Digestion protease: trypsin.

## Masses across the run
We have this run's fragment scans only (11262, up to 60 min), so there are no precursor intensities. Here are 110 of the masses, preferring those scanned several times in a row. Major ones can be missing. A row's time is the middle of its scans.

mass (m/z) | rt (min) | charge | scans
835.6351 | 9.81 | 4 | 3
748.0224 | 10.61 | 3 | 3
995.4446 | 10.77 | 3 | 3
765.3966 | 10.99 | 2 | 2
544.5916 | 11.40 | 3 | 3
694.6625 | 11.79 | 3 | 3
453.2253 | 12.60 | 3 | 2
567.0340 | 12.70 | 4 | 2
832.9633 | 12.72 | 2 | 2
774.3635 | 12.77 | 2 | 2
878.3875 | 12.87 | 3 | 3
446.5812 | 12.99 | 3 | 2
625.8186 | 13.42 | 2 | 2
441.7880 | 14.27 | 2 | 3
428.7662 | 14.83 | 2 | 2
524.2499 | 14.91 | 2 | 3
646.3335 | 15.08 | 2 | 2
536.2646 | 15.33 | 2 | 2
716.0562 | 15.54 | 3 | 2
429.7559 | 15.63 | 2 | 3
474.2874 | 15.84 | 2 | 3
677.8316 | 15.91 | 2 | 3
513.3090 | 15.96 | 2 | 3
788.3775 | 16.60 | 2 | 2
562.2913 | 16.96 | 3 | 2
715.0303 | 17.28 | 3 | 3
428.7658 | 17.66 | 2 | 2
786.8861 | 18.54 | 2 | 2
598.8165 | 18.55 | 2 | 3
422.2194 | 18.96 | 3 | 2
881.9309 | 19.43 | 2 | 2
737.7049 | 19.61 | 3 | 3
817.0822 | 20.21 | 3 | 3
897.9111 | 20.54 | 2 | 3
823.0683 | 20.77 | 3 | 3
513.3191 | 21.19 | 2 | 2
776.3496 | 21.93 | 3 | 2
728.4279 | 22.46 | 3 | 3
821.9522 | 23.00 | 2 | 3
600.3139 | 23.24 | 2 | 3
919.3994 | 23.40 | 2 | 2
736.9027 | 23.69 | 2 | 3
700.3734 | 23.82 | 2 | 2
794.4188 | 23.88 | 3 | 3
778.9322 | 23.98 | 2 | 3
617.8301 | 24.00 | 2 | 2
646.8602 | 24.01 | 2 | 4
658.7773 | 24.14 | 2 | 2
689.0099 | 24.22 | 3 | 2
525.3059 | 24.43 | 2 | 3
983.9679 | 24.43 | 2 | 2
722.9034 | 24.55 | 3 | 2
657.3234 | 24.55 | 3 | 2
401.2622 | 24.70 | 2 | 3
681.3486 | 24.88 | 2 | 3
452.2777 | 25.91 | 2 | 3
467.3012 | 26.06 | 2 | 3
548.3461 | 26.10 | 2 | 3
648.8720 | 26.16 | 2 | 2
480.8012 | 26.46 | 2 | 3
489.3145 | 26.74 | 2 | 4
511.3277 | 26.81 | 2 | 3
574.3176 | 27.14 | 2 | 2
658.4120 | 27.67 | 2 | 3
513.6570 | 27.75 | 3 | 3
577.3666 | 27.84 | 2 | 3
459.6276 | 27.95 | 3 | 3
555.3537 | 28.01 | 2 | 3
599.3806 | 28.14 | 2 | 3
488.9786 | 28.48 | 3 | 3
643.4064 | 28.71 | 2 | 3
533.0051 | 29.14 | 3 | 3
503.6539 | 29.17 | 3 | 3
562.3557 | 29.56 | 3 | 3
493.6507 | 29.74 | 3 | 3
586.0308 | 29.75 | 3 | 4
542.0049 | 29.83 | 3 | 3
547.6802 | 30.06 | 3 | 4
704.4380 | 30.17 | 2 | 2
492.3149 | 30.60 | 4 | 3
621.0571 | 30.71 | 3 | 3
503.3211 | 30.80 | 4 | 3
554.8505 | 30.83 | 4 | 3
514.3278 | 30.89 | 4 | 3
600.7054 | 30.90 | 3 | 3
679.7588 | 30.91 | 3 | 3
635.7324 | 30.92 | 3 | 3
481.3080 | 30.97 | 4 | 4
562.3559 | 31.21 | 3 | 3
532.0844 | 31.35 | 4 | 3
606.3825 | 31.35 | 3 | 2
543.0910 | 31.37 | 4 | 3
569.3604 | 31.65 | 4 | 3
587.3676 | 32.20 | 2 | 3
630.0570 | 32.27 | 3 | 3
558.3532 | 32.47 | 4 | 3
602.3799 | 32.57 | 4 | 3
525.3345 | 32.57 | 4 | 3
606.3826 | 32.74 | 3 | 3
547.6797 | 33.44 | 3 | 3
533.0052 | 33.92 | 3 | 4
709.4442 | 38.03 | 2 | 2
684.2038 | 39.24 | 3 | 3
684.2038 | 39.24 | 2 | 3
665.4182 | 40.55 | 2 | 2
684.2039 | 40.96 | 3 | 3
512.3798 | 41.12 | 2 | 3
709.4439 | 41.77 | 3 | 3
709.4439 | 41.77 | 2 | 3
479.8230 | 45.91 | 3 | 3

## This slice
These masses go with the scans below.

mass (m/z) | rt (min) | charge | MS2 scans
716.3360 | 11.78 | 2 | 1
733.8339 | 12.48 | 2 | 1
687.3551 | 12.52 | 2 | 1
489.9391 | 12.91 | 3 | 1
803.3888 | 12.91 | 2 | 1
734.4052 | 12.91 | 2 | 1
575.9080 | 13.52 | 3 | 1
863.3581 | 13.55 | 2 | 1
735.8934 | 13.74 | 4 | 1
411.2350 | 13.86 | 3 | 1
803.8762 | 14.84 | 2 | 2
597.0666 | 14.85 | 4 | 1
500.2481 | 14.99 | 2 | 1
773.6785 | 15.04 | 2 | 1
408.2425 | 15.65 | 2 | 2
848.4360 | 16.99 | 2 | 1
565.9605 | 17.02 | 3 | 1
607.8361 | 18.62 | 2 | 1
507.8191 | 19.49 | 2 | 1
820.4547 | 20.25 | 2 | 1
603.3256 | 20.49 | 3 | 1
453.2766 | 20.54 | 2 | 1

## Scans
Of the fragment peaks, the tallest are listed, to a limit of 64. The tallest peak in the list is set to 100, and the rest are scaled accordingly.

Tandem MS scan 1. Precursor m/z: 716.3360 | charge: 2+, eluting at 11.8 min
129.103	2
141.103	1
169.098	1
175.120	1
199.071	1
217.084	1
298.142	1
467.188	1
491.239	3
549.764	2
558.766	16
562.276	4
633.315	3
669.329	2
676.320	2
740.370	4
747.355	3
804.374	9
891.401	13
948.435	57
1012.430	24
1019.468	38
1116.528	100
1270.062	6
Assigned peaks:
- 1116.528: y12
- 948.435: y10
- 1019.468: y11
- 558.766: y12^2+
- 891.401: y9
- 804.374: y8
- 562.276: y5
- 747.355: y7
- 633.315: y6
- 491.239: y4
- 549.764: y12-18^2+
- 217.084: b2
- 298.142: b3-18
- 169.098: PA internal
- 199.071: b2-18
- 175.120: y1
- 141.103: PA-28 internal
Leading candidate: DTVPAGSGNAAC(+57.02)GVR, very strong, 99%

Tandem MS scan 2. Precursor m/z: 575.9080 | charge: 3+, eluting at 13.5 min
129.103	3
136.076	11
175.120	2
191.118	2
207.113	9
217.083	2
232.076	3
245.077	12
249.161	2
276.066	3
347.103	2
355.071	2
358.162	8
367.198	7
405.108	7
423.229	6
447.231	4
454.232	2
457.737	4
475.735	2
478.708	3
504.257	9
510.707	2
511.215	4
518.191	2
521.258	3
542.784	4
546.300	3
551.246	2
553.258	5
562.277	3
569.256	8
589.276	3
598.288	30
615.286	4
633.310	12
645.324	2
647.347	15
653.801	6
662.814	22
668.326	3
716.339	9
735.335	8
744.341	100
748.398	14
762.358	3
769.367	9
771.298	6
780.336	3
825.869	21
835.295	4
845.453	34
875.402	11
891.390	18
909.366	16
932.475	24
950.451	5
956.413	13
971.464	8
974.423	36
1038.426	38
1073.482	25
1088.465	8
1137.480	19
Assigned peaks:
- 1038.426: y8
- 974.423: y8-64
- 1137.480: y9
- 909.366: y7
- 633.310: y5
- 136.076: Imm-Y
- 716.339: y6-64
- 504.257: y4
- 358.162: DEL internal
- 569.256: y9^2+
- 405.108: C(+57.02)DE internal
- 367.198: y3
- 615.286: y5-18
- 129.103: y1-18
- 232.076: b2
- 780.336: y6
- 510.707: y8-18^2+
- 518.191: C(+57.02)DEL internal
- 347.103: b3
Leading candidate: AC(+57.02)DELVEEM(+15.99)EHYGK, very strong, 99%

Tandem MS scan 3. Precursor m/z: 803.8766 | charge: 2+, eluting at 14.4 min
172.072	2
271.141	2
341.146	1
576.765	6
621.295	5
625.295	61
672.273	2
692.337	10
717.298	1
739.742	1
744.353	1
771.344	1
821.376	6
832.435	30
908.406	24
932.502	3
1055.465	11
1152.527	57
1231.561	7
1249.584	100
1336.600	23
Assigned peaks:
- 1249.584: y12
- 625.295: y12^2+
- 1152.527: y11
- 908.406: y9
- 1336.600: y13
- 1055.465: y10
- 692.337: y7
- 1231.561: y12-18
- 576.765: y11^2+
- 821.376: y8
- 621.295: y6
- 271.141: b3
- 172.072: b2
- 341.146: b4-17
Leading candidate: GNVSPPFSEASSSGQR, very strong, 99%

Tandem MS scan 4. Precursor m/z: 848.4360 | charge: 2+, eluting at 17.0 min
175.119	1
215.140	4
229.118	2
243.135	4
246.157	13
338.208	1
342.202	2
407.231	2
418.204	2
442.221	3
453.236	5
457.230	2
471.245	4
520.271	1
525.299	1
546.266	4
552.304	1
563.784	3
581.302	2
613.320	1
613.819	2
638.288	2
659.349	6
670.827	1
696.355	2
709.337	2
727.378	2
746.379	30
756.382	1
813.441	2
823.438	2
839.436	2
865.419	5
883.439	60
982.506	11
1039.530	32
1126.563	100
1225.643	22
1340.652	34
Assigned peaks:
- 1126.563: y11
- 883.439: y8
- 1340.652: y13
- 1039.530: y10
- 746.379: y7
- 1225.643: y12
- 246.157: y2
- 982.506: y9
- 659.349: y6
- 865.419: y8-18
- 453.236: b4-18
- 215.140: a2
- 546.266: y5
- 243.135: b2
- 471.245: b4
- 442.221: y8^2+
- 563.784: y11^2+
- 813.441: b8
- 229.118: LD internal
- 418.204: y4
- 839.436: p-18^2+
- 696.355: b7-18
- 727.378: y14^2+
- 342.202: LLD internal
- 338.208: b3-18
- 552.304: b5-18
- 175.119: y1
- 613.320: y12^2+
- 520.271: y10^2+
- 670.827: y13^2+
Leading candidate: ELLDVSGVHSIQGDAR, very strong, 99%

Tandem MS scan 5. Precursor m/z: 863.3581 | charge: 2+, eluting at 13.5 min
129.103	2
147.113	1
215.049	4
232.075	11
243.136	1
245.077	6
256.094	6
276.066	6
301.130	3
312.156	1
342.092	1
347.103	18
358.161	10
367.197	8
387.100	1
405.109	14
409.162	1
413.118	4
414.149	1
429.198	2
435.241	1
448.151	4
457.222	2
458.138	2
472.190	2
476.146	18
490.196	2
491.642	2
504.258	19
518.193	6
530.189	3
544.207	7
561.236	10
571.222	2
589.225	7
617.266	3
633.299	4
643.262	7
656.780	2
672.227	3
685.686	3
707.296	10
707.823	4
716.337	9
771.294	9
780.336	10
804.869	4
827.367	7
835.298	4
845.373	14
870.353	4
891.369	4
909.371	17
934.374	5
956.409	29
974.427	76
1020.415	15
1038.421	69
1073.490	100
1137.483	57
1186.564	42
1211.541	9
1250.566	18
Same neutral mass as scan 2, in a different charge state and at about the same time. Shared peaks include that scan's b3, y3, y4, y5, y6, y7, y8 and y9.
Assigned peaks:
- 1073.490: y9-64
- 974.427: y8-64
- 1038.421: y8
- 1137.483: y9
- 504.258: y4
- 476.146: b4
- 347.103: b3
- 1250.566: y10
- 909.371: y7
- 1020.415: y8-18
- 405.109: C(+57.02)DE internal
- 232.075: b2
- 780.336: y6
- 561.236: a5
- 358.161: DEL internal
- 716.337: y6-64
- 367.197: y3
- 589.225: b5
- 518.193: C(+57.02)DEL internal
- 891.369: y7-18
- 633.299: y5
- 448.151: a4
- 458.138: b4-18
- 571.222: b5-18
- 129.103: y1-18
- 147.113: y1
- 387.100: C(+57.02)DE-18 internal
Leading candidate: AC(+57.02)DELVEEM(+15.99)EHYGK, very strong, 99%

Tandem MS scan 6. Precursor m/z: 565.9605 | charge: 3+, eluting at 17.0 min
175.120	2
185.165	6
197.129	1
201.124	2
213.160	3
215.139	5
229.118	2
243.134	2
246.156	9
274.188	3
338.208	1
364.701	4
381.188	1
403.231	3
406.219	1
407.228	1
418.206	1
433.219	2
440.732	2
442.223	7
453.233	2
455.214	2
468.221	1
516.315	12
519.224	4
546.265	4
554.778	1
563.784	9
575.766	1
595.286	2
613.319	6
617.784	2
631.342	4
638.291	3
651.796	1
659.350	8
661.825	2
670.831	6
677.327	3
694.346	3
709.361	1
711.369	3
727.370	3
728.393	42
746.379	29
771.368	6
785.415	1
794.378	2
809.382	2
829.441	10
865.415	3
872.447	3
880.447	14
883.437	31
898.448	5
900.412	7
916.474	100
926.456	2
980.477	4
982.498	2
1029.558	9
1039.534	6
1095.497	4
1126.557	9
Same neutral mass as scan 4, at another charge and at about the same time. The peaks in common include scan 4's y8^2+, y9, y10, y11, y11^2+, y12^2+, y13^2+ and y14^2+.
Assigned peaks:
- 883.437: y8
- 746.379: y7
- 1126.557: y11
- 563.784: y11^2+
- 246.156: y2
- 659.350: y6
- 442.223: y8^2+
- 670.831: y13^2+
- 1039.534: y10
- 613.319: y12^2+
- 215.139: a2
- 546.265: y5
- 727.370: y14^2+
- 433.219: y8-18^2+
- 982.498: y9
- 661.825: y13-18^2+
- 453.233: b4-18
- 175.120: y1
- 243.134: b2
- 554.778: y11-18^2+
- 381.188: SGVH internal
- 338.208: b3-18
- 418.206: y4
Leading candidate: ELLDVSGVHSIQGDAR, very strong, 99%
Apparently also in the isolation window: VLSTPDLEVR [z=2] - b2 213.160, y2 274.188, y3 403.231, y4 516.315, y5 631.342, y6 728.393, y7 829.441, y8 916.474, y9 1029.558

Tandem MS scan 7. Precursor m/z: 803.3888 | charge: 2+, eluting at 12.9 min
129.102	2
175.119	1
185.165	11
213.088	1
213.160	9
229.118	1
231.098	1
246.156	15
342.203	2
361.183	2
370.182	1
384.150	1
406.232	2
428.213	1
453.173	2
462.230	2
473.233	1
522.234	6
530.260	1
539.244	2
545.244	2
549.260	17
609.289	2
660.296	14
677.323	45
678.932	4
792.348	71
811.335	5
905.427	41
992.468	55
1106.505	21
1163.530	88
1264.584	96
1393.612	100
Assigned peaks:
- 1393.612: y13
- 1264.584: y12
- 1163.530: y11
- 792.348: y7
- 992.468: y9
- 677.323: y6
- 905.427: y8
- 1106.505: y10
- 549.260: y5
- 246.156: y2
- 660.296: y6-17
- 185.165: a2
- 213.160: b2
- 361.183: y3
- 342.203: b3
- 462.230: y4
- 545.244: y10-17^2+
- 175.119: y1
- 213.088: ET-18 internal
- 231.098: ET internal
- 229.118: VE internal
Leading candidate: IVETGNSLDQSTDAR, very strong, 99%

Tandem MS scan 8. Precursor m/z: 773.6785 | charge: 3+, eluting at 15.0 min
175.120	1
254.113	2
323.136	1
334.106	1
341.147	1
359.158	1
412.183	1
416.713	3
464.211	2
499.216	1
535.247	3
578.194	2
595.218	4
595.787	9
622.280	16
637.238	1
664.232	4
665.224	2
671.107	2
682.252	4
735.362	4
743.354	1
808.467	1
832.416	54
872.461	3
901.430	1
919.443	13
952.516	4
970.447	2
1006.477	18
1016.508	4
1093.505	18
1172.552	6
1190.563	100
Assigned peaks: nothing assigned
Leading candidate: none found

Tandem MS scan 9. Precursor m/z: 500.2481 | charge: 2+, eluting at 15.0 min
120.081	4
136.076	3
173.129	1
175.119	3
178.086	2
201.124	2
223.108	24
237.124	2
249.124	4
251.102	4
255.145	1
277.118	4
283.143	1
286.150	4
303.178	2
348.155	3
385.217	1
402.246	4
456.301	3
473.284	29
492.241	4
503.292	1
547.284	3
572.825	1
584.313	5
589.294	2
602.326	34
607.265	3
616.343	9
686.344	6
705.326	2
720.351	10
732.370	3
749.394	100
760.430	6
Assigned peaks:
- 749.394: y6
- 602.326: y5
- 473.284: y4
- 223.108: a2
- 584.313: y5-18
- 249.124: FE-28 internal
- 402.246: y3
- 120.081: Imm-F
- 277.118: FE internal
- 251.102: b2
- 286.150: y2-17
- 136.076: Imm-Y
- 348.155: FEA internal
- 732.370: y6-17
- 175.119: y1
- 303.178: y2
- 385.217: y3-17
Leading candidate: SYFEAVQR, very strong, 99%

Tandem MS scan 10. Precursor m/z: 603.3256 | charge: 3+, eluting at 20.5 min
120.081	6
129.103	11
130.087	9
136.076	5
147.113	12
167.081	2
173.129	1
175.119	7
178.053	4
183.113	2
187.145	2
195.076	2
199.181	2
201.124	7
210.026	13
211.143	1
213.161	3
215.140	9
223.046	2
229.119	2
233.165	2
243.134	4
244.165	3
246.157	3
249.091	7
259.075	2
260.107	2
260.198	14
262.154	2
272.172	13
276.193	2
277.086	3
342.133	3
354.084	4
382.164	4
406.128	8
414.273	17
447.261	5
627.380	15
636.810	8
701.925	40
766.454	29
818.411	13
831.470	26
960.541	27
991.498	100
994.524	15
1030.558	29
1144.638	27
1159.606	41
Assigned peaks:
- 701.925: y12^2+
- 766.454: y13^2+
- 260.198: y2
- 147.113: y1
- 129.103: y1-18
- 130.087: y1-17
- 406.128: b3
- 249.091: a2
- 120.081: Imm-F
- 277.086: b2
- 342.133: b3-64
- 187.145: y3^2+
- 259.075: b2-18
Leading candidate: M(+15.99)EELQIFRGDTVLLK, strong, 90%

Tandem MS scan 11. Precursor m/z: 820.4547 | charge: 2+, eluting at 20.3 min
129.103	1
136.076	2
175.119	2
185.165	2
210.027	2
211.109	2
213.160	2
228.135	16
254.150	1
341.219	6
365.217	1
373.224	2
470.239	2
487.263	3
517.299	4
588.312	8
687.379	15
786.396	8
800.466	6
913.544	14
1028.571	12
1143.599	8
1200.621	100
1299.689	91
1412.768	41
Assigned peaks:
- 1200.621: y11
- 1299.689: y12
- 1412.768: y13
- 228.135: b2
- 687.379: y6
- 913.544: y8
- 1028.571: y9
- 588.312: y5
- 1143.599: y10
- 800.466: y7
- 341.219: b3
- 487.263: y4
- 211.109: b2-17
- 373.224: y3
- 175.119: y1
- 185.165: IV-28 internal
- 213.160: IV internal
- 470.239: y4-17
Leading candidate: VQIVGDDLLVTNPTR, very strong, 99%

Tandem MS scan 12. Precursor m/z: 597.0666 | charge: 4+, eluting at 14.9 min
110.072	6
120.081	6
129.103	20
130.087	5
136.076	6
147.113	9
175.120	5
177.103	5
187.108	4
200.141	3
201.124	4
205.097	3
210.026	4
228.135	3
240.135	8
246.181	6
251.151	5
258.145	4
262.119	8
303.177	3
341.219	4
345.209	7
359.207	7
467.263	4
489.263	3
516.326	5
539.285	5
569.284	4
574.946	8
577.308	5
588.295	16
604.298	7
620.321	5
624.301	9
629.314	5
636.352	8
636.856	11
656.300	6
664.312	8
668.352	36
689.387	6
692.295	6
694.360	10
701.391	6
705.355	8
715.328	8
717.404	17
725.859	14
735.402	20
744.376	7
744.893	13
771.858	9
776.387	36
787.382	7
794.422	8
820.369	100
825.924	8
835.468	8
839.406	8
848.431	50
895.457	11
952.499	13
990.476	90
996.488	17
Assigned peaks:
- 776.387: y14^2+
- 668.352: y12^2+
- 129.103: y1-18
- 717.404: b6-18
- 725.859: y13^2+
- 636.856: y12-64^2+ 13C
- 147.113: y1
- 240.135: b2-18
- 825.924: y15^2+
- 636.352: y12-64^2+
- 359.207: b6-18^2+
- 246.181: y2
- 110.072: Imm-H
- 130.087: y1-17
- 258.145: b2
- 341.219: NLL internal
- 467.263: b4-18
Leading candidate: EKNLLHVTDTGVGM(+15.99)TREELVK, strong, 90%
Apparently also in the isolation window: GFGLSEEQAEK [z=2] - b2 205.097, b3 262.119, y5 604.298, y7 820.369, y9 990.476

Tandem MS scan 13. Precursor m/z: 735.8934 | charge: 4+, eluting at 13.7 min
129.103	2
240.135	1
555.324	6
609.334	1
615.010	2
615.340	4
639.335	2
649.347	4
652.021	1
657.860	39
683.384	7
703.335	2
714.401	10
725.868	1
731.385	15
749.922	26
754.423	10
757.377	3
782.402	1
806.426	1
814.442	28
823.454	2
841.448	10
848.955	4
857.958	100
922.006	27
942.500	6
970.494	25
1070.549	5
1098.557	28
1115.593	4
Assigned peaks:
- 857.958: y17^2+
- 657.860: y13^2+
- 814.442: y16^2+
- 1098.557: b11
- 922.006: y18^2+
- 749.922: y15^2+
- 970.494: b10
- 731.385: p-18^4+
- 714.401: y14^2+
- 754.423: b8
- 841.448: b9
- 683.384: b7
- 942.500: a10
- 555.324: b5
- 649.347: y13-17^2+
- 848.955: y17-18^2+
- 757.377: b15^2+
- 615.010: y18^3+
- 609.334: y12^2+
Leading candidate: RVALDGAASEQKSEALPTSAVSRPSSAVR, strong, 90%

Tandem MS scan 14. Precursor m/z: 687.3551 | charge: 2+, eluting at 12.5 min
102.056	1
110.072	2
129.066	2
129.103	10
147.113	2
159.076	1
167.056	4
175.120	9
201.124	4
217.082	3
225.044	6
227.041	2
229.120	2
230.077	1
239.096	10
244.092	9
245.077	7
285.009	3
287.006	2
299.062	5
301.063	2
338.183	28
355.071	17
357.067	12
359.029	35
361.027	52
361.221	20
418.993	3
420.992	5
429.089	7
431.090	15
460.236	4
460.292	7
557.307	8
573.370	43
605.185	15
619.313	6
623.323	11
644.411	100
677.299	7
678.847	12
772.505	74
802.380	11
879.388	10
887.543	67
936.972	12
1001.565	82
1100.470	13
Assigned peaks:
- 644.411: y6
- 1001.565: y9
- 772.505: y7
- 887.543: y8
- 573.370: y5
- 361.221: y3
- 678.847: p-17^2+
- 623.323: y11^2+
- 244.092: b3
- 175.120: y1
- 557.307: y10-17^2+
- 245.077: DE internal
- 460.292: y4
- 217.082: DE-28 internal
- 129.066: b2
- 102.056: Imm-E
- 230.077: ND internal
Leading candidate: GADENDKALVSVR, very strong, 99%

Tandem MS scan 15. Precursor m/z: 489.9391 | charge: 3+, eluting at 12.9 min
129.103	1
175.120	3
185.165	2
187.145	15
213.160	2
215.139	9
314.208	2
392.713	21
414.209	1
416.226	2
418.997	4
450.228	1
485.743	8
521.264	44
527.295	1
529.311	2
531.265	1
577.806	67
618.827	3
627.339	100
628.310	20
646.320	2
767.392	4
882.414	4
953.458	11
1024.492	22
Assigned peaks:
- 627.339: y12^2+
- 577.806: y11^2+
- 521.264: y10^2+
- 1024.492: y10-17
- 392.713: y7^2+
- 187.145: a2
- 953.458: y9-17
- 215.139: b2
- 485.743: y9^2+
- 767.392: y7-17
- 882.414: y8-17
- 175.120: y1
- 185.165: LV-28 internal
- 314.208: b3
- 213.160: LV internal
- 531.265: y5
- 450.228: y8^2+
- 414.209: AADR internal
Leading candidate: TLVLAADRPGNQGR, very strong, 99%

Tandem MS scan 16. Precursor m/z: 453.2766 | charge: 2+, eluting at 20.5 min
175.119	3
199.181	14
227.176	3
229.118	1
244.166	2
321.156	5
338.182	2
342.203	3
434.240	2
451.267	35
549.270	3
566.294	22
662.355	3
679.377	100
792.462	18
Assigned peaks:
- 679.377: y5
- 451.267: y3
- 566.294: y4
- 792.462: y6
- 199.181: a2
- 321.156: y2-17
- 227.176: b2
- 342.203: ILD internal
- 662.355: y5-17
- 175.119: y1
- 549.270: y4-17
- 434.240: y3-17
- 338.182: y2
- 229.118: LD internal
Leading candidate: LILDLYR, very strong, 99%

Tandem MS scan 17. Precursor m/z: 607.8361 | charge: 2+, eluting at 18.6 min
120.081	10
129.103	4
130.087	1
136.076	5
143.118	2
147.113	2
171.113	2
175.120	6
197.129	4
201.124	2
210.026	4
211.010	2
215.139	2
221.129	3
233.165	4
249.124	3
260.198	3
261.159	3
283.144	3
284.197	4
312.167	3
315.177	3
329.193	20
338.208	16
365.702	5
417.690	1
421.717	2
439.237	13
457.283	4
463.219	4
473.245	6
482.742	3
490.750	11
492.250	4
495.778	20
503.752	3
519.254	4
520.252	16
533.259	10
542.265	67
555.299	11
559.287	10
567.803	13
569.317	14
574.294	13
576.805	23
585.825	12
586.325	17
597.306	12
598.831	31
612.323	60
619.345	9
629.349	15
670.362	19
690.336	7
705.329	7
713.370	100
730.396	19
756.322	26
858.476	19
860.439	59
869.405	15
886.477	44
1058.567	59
Assigned peaks:
- 713.370: y7-17
- 612.323: y6-17
- 860.439: y8-17
- 886.477: b8
- 598.831: p-18^2+
- 495.778: y9^2+
- 329.193: y3
- 730.396: y7
- 586.325: b5
- 338.208: b3
- 629.349: y6
- 439.237: y8^2+
- 555.299: y5-17
- 120.081: Imm-F
- 175.120: y1
- 365.702: y7^2+
- 197.129: a2
- 233.165: LF-28 internal
- 221.129: FT-28 internal
- 249.124: FT internal
- 312.167: y3-17
- 315.177: y6^2+
- 261.159: LF internal
Leading candidate: (-17.03)-QILFTGSRPGR, very strong, 99%

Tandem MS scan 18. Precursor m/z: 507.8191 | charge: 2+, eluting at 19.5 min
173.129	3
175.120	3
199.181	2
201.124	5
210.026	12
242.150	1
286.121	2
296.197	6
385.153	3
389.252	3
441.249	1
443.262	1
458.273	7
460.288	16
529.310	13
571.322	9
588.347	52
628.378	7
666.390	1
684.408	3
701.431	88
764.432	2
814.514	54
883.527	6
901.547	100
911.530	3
Assigned peaks:
- 901.547: y8
- 701.431: y6
- 814.514: y7
- 588.347: y5
- 460.288: y4
- 571.322: y5-17
- 296.197: b3-18
- 201.124: b2
- 389.252: y3
- 173.129: a2
- 684.408: y6-17
- 175.120: y1
- 242.150: LQ internal
- 443.262: y4-17
Leading candidate: ISILQATLR, very strong, 99%

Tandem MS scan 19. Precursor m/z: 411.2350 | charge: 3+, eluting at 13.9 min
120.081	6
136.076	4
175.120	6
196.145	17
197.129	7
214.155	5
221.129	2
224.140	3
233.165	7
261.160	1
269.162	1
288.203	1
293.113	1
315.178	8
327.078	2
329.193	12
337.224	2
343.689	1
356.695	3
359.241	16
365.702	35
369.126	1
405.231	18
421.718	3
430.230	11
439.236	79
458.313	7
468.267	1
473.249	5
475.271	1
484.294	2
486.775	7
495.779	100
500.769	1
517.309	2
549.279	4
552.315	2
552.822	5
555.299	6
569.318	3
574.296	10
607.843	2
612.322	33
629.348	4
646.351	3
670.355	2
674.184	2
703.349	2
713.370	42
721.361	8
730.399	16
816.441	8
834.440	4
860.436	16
Compared with scan 17, this peptide measures about 17.03 Da heavier. Shared peaks include that scan's y1, y3, y6, y6^2+, y7, y7^2+, y8^2+ and y9^2+.
Assigned peaks:
- 495.779: y9^2+
- 439.236: y8^2+
- 713.370: y7-17
- 365.702: y7^2+
- 612.322: y6-17
- 405.231: p-18^3+
- 860.436: y8-17
- 730.399: y7
- 329.193: y3
- 430.230: y8-18^2+
- 315.178: y6^2+
- 233.165: LF-28 internal
- 486.775: y9-18^2+
- 555.299: y5-17
- 175.120: y1
- 120.081: Imm-F
- 214.155: a2
- 629.348: y6
- 356.695: y7-18^2+
- 224.140: b2-18
- 484.294: b4-18
- 337.224: b3-18
- 552.315: y10^2+
- 468.267: y4-17
- 261.160: LF internal
Leading candidate: QILFTGSRPGR, very strong, 99%

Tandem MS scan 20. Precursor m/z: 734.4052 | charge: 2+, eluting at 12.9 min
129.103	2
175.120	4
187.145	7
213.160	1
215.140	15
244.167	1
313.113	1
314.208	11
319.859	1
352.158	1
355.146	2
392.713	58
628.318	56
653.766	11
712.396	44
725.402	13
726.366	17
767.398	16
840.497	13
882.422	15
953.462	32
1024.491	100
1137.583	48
Same neutral mass as scan 15, at another charge and at about the same time. The peaks in common include that scan's b2, b3, y1 and y7^2+.
Assigned peaks:
- 1024.491: y10-17
- 392.713: y7^2+
- 628.318: y6
- 1137.583: y11-17
- 953.462: y9-17
- 767.398: y7-17
- 215.140: b2
- 882.422: y8-17
- 725.402: p-18^2+
- 840.497: b8
- 314.208: b3
- 187.145: a2
- 175.120: y1
- 213.160: LV internal
Leading candidate: TLVLAADRPGNQGR, strong, 90%

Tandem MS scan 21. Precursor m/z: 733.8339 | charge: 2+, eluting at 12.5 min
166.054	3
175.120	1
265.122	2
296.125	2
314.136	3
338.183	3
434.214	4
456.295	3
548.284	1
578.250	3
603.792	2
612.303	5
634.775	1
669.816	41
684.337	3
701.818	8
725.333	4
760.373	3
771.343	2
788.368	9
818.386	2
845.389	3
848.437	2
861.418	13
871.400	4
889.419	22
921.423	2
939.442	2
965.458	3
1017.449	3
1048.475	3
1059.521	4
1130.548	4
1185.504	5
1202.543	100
Assigned peaks:
- 1202.543: b10
- 889.419: b7
- 861.418: a7
- 788.368: b6
- 1185.504: b10-17
- 434.214: b3
- 871.400: b7-18
- 166.054: y1
- 578.250: y5
- 760.373: a6
- 314.136: PTD internal
- 265.122: y2
- 296.125: PTD-18 internal
- 771.343: b6-17
Leading candidate: NYRPQETPTDVM(+15.99), strong, 90%

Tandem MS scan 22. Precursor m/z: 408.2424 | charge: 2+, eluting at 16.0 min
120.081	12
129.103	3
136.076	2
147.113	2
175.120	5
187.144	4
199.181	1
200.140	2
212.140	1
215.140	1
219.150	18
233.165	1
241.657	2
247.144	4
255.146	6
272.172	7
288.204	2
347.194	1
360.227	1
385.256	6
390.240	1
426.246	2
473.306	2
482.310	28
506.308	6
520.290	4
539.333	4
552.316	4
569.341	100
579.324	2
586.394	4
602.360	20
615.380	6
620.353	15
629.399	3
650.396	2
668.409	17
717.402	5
Assigned peaks:
- 569.341: y5
- 482.310: y4
- 219.150: a2
- 668.409: y6
- 120.081: Imm-F
- 272.172: y2
- 255.146: y2-17
- 385.256: y3
- 175.120: y1
- 552.316: y5-17
- 247.144: b2
- 241.657: y4^2+
- 650.396: y6-18
Leading candidate: FVSPLPR, very strong, 99%

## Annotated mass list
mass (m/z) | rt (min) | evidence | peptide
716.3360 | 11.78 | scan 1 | DTVPAGSGNAAC(+57.02)GVR
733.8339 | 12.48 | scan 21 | NYRPQETPTDVM(+15.99)
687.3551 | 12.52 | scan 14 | GADENDKALVSVR
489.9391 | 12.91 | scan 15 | TLVLAADRPGNQGR
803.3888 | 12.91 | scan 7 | IVETGNSLDQSTDAR
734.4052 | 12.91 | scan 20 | TLVLAADRPGNQGR
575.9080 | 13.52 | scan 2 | AC(+57.02)DELVEEM(+15.99)EHYGK
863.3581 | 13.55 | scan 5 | AC(+57.02)DELVEEM(+15.99)EHYGK
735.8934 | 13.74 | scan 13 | RVALDGAASEQKSEALPTSAVSRPSSAVR
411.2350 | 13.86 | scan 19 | QILFTGSRPGR
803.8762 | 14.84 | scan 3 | GNVSPPFSEASSSGQR
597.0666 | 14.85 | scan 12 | EKNLLHVTDTGVGM(+15.99)TREELVK
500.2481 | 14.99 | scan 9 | SYFEAVQR
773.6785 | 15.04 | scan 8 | not assigned
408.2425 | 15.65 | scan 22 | FVSPLPR
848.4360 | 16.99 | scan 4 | ELLDVSGVHSIQGDAR
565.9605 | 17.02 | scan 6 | ELLDVSGVHSIQGDAR
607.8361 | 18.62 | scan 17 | (-17.03)-QILFTGSRPGR
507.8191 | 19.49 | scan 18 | ISILQATLR
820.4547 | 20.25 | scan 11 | VQIVGDDLLVTNPTR
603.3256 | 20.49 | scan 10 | M(+15.99)EELQIFRGDTVLLK
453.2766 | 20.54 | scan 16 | LILDLYR